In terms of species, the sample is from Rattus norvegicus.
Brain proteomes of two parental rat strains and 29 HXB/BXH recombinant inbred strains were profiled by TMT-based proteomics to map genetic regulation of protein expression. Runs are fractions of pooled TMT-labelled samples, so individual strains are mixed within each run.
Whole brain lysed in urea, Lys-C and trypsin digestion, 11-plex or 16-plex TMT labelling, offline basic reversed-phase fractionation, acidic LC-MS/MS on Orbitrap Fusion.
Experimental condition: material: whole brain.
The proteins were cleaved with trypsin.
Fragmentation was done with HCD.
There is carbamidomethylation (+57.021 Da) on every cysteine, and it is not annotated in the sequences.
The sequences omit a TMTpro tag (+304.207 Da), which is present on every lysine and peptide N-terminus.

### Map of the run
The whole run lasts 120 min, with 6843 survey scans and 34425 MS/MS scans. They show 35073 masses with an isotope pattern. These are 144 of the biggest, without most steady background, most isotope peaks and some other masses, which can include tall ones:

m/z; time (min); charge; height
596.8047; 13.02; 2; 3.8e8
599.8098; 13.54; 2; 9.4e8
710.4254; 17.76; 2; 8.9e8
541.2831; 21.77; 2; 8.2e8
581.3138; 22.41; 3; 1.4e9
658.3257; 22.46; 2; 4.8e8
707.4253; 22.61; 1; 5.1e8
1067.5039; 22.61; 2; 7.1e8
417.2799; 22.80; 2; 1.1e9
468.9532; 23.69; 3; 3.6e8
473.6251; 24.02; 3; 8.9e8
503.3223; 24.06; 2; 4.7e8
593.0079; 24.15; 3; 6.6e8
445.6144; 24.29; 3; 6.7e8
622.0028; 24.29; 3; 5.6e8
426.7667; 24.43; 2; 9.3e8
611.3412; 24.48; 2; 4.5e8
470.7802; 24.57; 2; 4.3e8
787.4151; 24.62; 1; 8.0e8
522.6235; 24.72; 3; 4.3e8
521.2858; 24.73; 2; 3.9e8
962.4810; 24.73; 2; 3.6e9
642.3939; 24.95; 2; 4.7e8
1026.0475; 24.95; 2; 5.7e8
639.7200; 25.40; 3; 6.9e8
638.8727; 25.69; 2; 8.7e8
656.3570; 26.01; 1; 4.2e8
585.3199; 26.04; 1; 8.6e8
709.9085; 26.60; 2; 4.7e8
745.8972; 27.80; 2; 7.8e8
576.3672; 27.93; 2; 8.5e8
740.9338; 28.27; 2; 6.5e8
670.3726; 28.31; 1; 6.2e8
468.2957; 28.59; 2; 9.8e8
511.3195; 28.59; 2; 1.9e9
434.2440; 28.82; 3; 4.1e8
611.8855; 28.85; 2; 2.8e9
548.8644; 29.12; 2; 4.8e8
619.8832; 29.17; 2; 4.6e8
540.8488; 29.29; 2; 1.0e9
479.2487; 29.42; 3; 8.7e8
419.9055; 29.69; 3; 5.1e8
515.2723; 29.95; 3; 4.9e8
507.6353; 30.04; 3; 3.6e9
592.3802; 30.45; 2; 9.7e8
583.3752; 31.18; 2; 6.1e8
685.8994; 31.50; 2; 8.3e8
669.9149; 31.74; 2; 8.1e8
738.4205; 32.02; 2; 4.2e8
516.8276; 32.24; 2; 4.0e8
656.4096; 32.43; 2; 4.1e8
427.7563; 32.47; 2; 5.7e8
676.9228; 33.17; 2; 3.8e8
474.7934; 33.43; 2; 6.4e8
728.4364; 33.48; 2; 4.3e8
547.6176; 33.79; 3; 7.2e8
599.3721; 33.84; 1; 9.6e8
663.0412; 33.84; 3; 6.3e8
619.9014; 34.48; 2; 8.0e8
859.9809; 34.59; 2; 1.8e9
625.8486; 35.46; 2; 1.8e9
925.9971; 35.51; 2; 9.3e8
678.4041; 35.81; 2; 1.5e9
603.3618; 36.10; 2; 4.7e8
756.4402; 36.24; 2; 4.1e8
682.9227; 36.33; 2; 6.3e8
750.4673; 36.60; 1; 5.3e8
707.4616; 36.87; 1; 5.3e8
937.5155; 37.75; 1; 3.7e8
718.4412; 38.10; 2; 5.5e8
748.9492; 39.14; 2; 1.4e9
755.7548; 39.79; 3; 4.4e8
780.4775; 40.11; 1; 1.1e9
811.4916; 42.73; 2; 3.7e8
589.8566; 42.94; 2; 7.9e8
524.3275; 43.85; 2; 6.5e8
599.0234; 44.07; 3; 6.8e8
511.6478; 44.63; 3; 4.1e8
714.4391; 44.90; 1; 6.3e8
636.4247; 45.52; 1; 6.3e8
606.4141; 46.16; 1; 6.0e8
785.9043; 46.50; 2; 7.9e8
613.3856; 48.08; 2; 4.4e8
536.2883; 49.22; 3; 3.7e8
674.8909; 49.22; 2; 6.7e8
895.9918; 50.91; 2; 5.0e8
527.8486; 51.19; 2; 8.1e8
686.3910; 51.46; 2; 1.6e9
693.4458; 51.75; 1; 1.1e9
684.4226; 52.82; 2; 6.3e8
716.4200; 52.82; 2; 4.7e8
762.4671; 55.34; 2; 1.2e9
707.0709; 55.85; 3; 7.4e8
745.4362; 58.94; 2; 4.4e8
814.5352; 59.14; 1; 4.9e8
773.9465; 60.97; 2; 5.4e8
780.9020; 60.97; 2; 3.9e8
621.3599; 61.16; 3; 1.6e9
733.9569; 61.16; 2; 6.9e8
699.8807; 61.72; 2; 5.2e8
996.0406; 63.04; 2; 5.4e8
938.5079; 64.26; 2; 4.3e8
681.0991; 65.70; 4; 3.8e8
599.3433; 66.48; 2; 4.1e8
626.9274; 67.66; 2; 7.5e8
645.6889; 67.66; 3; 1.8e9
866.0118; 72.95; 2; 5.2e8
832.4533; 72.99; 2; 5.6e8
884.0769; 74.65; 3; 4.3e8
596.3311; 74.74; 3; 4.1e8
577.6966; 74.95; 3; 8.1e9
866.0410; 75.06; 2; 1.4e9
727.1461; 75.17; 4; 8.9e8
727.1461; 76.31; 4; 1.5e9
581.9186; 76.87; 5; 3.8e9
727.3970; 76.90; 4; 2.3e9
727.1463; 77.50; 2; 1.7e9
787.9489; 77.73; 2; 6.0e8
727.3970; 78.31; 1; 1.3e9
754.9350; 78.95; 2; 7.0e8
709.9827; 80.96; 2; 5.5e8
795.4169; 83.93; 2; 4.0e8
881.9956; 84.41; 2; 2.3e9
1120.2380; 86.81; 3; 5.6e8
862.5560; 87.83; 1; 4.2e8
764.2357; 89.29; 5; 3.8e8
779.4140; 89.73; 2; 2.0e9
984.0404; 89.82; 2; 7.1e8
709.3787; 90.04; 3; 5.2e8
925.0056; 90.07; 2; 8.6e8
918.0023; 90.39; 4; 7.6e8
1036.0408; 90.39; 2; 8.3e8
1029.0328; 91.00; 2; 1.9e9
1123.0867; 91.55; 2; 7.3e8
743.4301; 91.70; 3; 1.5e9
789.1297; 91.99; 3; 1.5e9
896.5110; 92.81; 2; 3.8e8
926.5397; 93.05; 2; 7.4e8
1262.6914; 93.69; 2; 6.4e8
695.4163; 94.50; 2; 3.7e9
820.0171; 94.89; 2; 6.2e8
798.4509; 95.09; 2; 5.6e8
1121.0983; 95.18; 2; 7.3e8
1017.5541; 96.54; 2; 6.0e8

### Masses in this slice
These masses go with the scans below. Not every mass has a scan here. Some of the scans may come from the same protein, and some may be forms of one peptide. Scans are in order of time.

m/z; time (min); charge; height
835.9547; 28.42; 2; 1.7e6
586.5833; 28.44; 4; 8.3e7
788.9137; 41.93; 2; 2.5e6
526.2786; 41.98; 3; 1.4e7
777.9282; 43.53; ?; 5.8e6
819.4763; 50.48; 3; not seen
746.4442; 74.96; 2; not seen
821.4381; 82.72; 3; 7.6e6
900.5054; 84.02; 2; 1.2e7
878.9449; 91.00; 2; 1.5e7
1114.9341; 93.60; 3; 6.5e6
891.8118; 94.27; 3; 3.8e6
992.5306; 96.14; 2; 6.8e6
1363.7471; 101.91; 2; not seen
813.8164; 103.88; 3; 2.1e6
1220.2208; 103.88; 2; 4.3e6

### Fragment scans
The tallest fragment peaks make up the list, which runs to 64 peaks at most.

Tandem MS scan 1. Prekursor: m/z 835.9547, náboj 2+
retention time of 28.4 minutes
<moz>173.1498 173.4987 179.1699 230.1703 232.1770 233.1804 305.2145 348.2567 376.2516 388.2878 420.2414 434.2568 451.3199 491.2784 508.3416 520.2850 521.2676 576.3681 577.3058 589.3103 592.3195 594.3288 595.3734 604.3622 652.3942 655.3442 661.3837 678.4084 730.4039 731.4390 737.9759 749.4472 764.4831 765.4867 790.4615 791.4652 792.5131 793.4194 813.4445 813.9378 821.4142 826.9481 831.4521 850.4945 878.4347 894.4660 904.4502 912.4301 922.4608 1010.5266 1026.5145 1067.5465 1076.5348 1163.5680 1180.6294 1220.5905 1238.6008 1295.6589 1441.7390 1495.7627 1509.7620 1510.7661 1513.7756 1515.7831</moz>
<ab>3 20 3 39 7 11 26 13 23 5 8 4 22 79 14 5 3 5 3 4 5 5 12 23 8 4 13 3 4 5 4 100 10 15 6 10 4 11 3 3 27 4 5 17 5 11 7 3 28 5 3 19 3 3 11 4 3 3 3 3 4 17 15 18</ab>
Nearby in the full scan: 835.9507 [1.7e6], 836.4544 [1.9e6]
Best match: ADIGCTPGSGK
Confidence: 0.99
Peaks accounted for: whole tag 305.21, a1 348.26, b1 376.25, y1 451.32, b2 491.28, y2 508.34, a3 576.37, y3 595.37, b3 604.36, y4 652.39, b4 661.38, y5-H2O 731.44, y5 749.45, a5 793.42, b5 821.41, p-H2O 2+ 826.95, y6 850.49, a6 894.47, b6-H2O 904.45, b6 922.46, y7 1010.53, y8 1067.55, b8 1076.53, b9 1163.57, y9 1180.63, b10 1220.59, y10 1295.66

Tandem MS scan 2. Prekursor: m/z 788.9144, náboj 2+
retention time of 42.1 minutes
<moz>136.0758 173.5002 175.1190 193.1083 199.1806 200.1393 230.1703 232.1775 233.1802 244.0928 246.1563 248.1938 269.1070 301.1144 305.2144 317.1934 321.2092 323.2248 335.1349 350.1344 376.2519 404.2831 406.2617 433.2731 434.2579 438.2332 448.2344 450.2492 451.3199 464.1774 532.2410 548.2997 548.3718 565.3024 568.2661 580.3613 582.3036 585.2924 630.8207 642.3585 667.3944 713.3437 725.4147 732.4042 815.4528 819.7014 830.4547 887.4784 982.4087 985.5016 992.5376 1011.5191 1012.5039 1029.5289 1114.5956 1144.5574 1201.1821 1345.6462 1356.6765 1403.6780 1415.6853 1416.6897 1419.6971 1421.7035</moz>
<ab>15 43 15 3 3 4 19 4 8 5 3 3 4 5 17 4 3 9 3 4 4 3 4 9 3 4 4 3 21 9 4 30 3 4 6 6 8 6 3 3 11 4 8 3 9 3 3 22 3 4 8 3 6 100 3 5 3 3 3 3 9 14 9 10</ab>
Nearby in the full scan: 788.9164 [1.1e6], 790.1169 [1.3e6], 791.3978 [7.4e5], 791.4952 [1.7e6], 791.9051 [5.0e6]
Best match: QDPFTVHMAAR
Confidence: 0.99
Peaks accounted for: y1 175.12, y2 246.16, whole tag 305.21, y3 317.19, b1 433.27, y4 448.23, b2 548.30, b7 2+ 565.30, y5-NH3 568.27, internal PFTVH 582.30, y5 585.29, b8 2+ 630.82, internal PFTVHM 713.34, b6 992.54, y9-H2O 1011.52, y9-NH3 1012.50, y9 1029.53, y10 1144.56

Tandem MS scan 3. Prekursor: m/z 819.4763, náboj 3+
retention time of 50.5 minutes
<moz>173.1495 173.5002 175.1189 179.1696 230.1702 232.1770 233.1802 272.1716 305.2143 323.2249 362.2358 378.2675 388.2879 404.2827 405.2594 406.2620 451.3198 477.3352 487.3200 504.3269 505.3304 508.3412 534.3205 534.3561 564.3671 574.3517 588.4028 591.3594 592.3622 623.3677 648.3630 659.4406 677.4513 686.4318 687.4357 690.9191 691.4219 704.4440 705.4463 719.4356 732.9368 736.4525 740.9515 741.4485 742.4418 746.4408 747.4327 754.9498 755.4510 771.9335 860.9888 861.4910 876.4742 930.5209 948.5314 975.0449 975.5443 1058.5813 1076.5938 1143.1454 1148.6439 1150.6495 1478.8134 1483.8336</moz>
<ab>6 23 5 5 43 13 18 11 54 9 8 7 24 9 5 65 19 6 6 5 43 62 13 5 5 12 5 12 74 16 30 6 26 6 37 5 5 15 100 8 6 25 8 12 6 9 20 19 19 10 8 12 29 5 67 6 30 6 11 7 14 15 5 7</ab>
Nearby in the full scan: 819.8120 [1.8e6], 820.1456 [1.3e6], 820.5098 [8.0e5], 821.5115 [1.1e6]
Best match: TQNVEVTKPDIDGK
Confidence: 0.99
Peaks accounted for: whole tag 305.21, a1 378.27, b1 406.26, y1 451.32, y2 508.34, b2 534.32, internal TK 534.36, y3 623.37, b3 648.36, y7 2+ 690.92, y7 2+ isotope 691.42, a4 719.44, y8-NH3 2+ 732.94, y4 736.45, y8 2+ 741.45, b8-NH3 2+ 746.44, b4 747.43, b8 2+ 754.95, b8 2+ isotope 755.45, b10 2+ 860.99, b10 2+ isotope 861.49, b5 876.47, y6-H2O 930.52, y6 948.53, b12 2+ 975.04, b6 975.54, b7-H2O 1058.58, b7 1076.59

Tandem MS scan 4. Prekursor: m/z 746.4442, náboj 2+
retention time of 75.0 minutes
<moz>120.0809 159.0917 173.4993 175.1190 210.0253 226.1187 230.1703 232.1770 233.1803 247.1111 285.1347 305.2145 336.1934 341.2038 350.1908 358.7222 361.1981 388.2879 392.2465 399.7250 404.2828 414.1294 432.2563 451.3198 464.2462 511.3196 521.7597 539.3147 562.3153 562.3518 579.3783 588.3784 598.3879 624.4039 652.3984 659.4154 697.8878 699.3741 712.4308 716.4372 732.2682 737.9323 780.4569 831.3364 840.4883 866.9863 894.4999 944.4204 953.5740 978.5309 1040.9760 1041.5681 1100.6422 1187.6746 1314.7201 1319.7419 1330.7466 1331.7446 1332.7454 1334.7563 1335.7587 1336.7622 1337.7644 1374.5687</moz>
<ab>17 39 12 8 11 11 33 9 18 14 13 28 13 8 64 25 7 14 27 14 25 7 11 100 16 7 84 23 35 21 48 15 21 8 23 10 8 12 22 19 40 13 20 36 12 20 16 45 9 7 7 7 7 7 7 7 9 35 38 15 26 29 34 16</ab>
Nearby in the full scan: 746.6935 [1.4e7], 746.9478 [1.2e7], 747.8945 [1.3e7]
Best match: SFLQNFK
Confidence: 0.99
Peaks accounted for: imm. F 120.08, whole tag 305.21, b1 392.25, y1 451.32, a2 511.32, b2 539.31, y2 598.39, a3 624.40, b3 652.40, y3 712.43, p-NH3 2+ 737.93, b4 780.46, y4 840.49, b5 894.50, y5 953.57, b6 1041.57, y6 1100.64

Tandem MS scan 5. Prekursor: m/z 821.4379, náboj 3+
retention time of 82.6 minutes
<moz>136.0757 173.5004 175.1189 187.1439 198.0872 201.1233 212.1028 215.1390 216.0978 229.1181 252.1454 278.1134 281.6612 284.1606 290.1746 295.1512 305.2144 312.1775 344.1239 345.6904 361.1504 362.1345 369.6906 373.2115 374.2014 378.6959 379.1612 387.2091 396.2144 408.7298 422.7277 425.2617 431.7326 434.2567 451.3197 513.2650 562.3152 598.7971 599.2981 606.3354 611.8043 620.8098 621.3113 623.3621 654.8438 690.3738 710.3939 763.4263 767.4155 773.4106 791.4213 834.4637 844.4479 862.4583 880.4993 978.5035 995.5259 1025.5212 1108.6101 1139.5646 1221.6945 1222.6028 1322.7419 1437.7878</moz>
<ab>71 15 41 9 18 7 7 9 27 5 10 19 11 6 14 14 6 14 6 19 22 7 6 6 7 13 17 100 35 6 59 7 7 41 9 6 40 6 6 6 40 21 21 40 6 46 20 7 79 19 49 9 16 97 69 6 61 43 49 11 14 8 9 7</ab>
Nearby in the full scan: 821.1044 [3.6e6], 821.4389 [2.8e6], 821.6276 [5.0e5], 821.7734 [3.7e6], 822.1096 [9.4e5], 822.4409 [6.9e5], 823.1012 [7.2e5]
Best match: EQQTAYNTLLDLGSPTLHR isolated at M+1
Confidence: 0.90
Peaks accounted for: imm. Y 136.08, y1 175.12, internal TL-CO 187.14, internal NT-H2O 198.09, internal LD-CO 201.12, internal TL 215.14, internal NT 216.10, internal LD 229.12, internal YN 278.11, y2-NH3 295.15, whole tag 305.21, y2 312.18, internal YNT-H2O 361.15, internal YNT 379.16, y3 425.26, b1 434.26, b2 562.32, y5-NH3 606.34, y5 623.36, b3 690.37, y6 710.39, a4 763.43, y7 767.42, b4-H2O 773.41, b4 791.42, a5 834.46, b5-H2O 844.45, b5 862.46, y8 880.50, y9-NH3 978.50, y9 995.53, b6 1025.52, y10 1108.61, b7 1139.56, y11 1221.69, b8-H2O 1222.60, y12 1322.74

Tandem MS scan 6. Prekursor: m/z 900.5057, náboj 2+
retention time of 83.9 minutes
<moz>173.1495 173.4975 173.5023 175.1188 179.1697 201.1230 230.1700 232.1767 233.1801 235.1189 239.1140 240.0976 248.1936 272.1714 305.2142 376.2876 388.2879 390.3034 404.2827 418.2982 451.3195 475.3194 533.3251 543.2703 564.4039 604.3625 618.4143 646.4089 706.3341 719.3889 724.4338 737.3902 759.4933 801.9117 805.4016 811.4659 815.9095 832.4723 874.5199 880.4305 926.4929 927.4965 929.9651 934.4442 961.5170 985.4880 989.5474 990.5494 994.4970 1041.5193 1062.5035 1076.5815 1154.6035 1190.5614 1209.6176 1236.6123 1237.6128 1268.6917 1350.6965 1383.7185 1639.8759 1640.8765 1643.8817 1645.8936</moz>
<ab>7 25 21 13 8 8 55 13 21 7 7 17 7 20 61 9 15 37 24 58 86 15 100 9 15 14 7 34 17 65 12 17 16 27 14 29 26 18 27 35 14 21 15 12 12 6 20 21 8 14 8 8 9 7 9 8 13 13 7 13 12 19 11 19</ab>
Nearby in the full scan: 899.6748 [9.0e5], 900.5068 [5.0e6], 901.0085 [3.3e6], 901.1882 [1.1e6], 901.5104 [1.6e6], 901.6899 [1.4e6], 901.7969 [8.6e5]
Best match: IDLLDDSCIK
Confidence: 0.99
Peaks accounted for: whole tag 305.21, a1 390.30, b1 418.30, y1 451.32, b2 533.33, y2 564.40, a3 618.41, b3 646.41, y3 724.43, b4 759.49, y4 811.47, b5 874.52, y5 926.49, b6 989.55, b6 isotope 990.55, y6 1041.52, b7 1076.58, y7 1154.60, b8 1236.61

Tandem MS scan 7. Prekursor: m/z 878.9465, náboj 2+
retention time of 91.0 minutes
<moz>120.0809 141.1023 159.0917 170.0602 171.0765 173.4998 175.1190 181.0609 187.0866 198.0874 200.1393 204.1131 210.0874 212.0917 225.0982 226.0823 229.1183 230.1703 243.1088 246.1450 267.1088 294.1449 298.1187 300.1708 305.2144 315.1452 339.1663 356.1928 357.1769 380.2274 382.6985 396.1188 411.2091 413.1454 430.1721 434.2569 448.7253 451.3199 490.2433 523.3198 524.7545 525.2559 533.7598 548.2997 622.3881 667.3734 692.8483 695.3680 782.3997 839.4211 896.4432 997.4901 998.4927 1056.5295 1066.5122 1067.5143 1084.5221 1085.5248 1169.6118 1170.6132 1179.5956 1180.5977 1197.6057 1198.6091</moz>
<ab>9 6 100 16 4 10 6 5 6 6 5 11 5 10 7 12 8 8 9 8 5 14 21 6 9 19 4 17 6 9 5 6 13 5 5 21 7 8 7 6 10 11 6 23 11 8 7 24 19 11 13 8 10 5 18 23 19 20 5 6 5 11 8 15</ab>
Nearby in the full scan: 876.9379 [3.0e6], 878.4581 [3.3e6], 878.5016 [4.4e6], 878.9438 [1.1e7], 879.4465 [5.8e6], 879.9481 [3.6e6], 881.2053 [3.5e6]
Best match: ENFSGGTSLWQNI
Confidence: 0.99
Peaks accounted for: imm. F 120.08, imm. W 159.09, y2-NH3 229.12, internal QN 243.11, y2 246.15, internal LW 300.17, whole tag 305.21, internal WQ 315.15, y3-H2O 356.19, y3-NH3 357.18, b1 434.26, b2 548.30, a3 667.37, b3 695.37, b4 782.40, b5 839.42, b6 896.44, b7 997.49, b7 isotope 998.49, a8 1056.53, b8-H2O 1066.51, b8-H2O isotope 1067.51, b8 1084.52, b8 isotope 1085.52, a9 1169.61, a9 isotope 1170.61, b9-H2O 1179.60, b9 1197.61

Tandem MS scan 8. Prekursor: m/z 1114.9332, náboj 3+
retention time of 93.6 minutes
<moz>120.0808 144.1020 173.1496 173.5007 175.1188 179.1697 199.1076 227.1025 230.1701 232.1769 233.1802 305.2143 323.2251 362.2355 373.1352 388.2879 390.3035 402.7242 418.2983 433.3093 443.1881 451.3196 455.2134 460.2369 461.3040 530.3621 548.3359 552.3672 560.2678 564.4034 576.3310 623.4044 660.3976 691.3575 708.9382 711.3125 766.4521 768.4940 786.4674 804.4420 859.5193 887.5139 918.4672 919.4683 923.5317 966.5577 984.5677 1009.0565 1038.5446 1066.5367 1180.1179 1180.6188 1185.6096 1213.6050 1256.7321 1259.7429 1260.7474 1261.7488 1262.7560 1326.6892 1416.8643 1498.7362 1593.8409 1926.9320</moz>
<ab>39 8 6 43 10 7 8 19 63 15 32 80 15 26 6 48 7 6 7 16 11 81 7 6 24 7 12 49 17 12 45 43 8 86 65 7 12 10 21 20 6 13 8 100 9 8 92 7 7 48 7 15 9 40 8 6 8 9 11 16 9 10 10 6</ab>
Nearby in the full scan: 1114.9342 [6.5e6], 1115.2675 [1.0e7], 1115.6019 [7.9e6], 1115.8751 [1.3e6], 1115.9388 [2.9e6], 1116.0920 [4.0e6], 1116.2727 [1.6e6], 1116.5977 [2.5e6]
Best match: GVDDLDFFIGDEAIDKPTYATK
Confidence: 0.99
Peaks accounted for: imm. F 120.08, internal PT 199.11, whole tag 305.21, b1 362.24, internal GDEA 373.14, a2 433.31, y1 451.32, b2 461.30, internal KP 530.36, a3 548.34, y2 552.37, b3 576.33, y3 623.40, b4 691.36, y7 2+ 708.94, y8 2+ 766.45, y4 786.47, b5 804.44, y5 887.51, b6 919.47, y6-H2O 966.56, y6 984.57, y13 2+ 1009.06, a7 1038.54, b7 1066.54, b16 2+ 1180.12, b16 2+ isotope 1180.62, a8 1185.61, b8 1213.61, b9 1326.69, y7 1416.86, b11 1498.74, b15 1926.93

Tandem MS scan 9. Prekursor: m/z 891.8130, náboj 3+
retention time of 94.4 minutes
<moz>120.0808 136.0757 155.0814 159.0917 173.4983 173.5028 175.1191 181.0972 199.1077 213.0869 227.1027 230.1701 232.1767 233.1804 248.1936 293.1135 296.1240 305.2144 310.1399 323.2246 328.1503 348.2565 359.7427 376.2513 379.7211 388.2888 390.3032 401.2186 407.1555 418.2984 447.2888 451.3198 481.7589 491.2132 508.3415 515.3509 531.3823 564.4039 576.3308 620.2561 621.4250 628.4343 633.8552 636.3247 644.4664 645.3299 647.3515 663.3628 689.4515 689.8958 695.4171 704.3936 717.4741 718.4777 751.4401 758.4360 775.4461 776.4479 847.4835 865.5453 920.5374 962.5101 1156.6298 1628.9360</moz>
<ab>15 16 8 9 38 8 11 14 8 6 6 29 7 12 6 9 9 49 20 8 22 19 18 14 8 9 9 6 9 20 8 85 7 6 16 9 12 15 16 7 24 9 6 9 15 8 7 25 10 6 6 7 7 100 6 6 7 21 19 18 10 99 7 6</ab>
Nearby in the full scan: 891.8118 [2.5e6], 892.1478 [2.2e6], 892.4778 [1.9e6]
Best match: AAESLADPTEYENLFPGLK
Confidence: 0.99
Peaks accounted for: imm. F 120.08, imm. Y 136.08, internal PG 155.08, internal PT-H2O 181.10, internal PT 199.11, internal DP 213.09, internal EY 293.11, whole tag 305.21, internal PTE-H2O 310.14, internal PTE 328.15, a1 348.26, y4 2+ 359.74, b1 376.25, internal YEN 407.16, b2 447.29, y1 451.32, internal PTEY 491.21, y2 564.40, b3 576.33, internal PTEYE 620.26, y3 621.43, b4 663.36, y4 718.48, b5-H2O 758.44, b5 776.45, b6 847.48, y5 865.55, b7 962.51

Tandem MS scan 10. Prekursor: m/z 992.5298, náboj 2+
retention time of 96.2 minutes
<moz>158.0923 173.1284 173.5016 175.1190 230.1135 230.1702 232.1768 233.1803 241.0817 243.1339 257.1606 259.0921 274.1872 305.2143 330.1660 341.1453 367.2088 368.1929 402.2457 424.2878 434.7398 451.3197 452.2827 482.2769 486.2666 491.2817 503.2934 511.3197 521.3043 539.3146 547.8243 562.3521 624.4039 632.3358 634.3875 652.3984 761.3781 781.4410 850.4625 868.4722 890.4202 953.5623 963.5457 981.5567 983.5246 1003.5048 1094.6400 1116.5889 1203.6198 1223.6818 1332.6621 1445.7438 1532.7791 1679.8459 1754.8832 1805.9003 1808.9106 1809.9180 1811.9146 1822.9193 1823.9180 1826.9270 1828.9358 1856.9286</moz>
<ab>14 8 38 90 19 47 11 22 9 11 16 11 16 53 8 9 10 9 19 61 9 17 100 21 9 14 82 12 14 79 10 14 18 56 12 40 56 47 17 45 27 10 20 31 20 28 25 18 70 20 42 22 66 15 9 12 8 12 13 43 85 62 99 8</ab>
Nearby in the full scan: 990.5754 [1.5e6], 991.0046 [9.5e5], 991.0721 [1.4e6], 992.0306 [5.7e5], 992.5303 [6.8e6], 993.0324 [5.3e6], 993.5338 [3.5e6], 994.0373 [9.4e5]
Best match: FSIESLLEEETQVR
Confidence: 0.99
Peaks accounted for: y1-NH3 158.09, y1 175.12, internal TQ 230.11, internal EE-H2O 241.08, internal IE 243.13, y2-NH3 257.16, internal EE 259.09, y2 274.19, whole tag 305.21, internal SIE 330.17, y3 402.25, a1 424.29, b1 452.28, y4-NH3 486.27, y4 503.29, a2 511.32, b2-H2O 521.30, b2 539.31, a3 624.40, y5 632.34, b3-H2O 634.39, b3 652.40, y6 761.38, b4 781.44, b5-H2O 850.46, b5 868.47, y7 890.42, a6 953.56, b6-H2O 963.55, b6 981.56, p-H2O 2+ 983.52, y8 1003.50, b7 1094.64, y9 1116.59, y10 1203.62, b8 1223.68, y11 1332.66, y12 1445.74, y13 1532.78

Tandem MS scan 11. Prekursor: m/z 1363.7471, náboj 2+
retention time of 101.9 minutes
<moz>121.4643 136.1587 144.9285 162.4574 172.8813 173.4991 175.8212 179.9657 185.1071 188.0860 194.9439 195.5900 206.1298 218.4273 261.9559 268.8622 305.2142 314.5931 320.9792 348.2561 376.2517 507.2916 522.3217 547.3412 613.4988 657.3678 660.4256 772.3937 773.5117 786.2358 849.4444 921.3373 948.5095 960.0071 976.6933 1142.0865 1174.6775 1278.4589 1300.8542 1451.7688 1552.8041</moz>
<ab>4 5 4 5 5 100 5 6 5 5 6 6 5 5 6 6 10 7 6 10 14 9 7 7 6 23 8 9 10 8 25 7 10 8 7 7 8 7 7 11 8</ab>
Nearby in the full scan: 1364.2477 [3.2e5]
Best match: AMNLDVLLTPMLGPALDLNTPGR
Confidence: 0.90
Peaks accounted for: whole tag 305.21, a1 348.26, b1 376.25, b2 507.29, y6 657.37, y7 772.39, b5 849.44, b6 948.51, b8 1174.68, y14 1451.77, y15 1552.80

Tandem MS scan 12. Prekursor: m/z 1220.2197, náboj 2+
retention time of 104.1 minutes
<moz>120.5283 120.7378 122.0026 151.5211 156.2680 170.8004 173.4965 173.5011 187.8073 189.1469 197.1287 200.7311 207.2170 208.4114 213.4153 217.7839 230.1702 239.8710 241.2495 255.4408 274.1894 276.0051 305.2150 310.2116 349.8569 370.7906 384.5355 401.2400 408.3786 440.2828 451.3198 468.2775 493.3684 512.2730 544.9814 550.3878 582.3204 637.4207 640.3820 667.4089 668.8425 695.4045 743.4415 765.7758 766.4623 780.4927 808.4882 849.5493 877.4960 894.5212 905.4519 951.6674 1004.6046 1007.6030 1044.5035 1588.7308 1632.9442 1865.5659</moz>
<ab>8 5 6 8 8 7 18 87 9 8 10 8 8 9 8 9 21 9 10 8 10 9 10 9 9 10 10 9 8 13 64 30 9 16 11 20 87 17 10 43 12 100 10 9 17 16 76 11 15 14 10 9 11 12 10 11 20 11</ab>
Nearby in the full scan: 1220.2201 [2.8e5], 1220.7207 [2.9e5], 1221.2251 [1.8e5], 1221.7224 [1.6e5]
Best match: YNIIPVLSDILQESVK
Confidence: 0.99
Peaks accounted for: internal PV 197.13, whole tag 305.22, internal IPV 310.21, a1 440.28, y1 451.32, b1 468.28, internal PVLSD 512.27, y2 550.39, b2 582.32, y3 637.42, a3 667.41, b3 695.40, y4 766.46, a4 780.49, b4 808.49, y5-NH3 877.50, y5 894.52, b6 1004.60, y6 1007.60

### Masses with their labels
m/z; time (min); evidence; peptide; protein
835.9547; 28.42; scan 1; ADIGCTPGSGK; C3
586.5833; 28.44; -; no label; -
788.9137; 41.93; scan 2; QDPFTVHMAAR; Atp6v1h
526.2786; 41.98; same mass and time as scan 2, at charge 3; QDPFTVHMAAR; Atp6v1h
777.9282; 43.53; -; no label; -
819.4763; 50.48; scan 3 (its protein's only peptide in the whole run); TQNVEVTKPDIDGK; Cd2ap (rests on one peptide)
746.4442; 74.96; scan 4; SFLQNFK; Faah
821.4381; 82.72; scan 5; EQQTAYNTLLDLGSPTLHR isolated at M+1; Astn1
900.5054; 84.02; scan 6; IDLLDDSCIK; Rab23
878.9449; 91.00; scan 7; ENFSGGTSLWQNI; Camk2d
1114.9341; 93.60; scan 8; GVDDLDFFIGDEAIDKPTYATK; Actr3b
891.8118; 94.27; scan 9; AAESLADPTEYENLFPGLK; Copb2
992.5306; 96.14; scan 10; FSIESLLEEETQVR; Sorbs2
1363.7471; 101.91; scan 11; AMNLDVLLTPMLGPALDLNTPGR; Faah
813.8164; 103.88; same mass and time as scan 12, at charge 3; YNIIPVLSDILQESVK; Atp6v1h
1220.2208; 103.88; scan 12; YNIIPVLSDILQESVK; Atp6v1h

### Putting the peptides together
- Scans 2 and 12: 2 peptides of V-type proton ATPase subunit H (Atp6v1h, A0A8I5ZWI2). These scans cover residues 133-143 and 263-278 of its 491 residues.
- Scans 4 and 11: 2 peptides of Fatty-acid amide hydrolase 1 (Faah, P97612). These scans cover residues 387-393 and 464-486 of its 579 residues.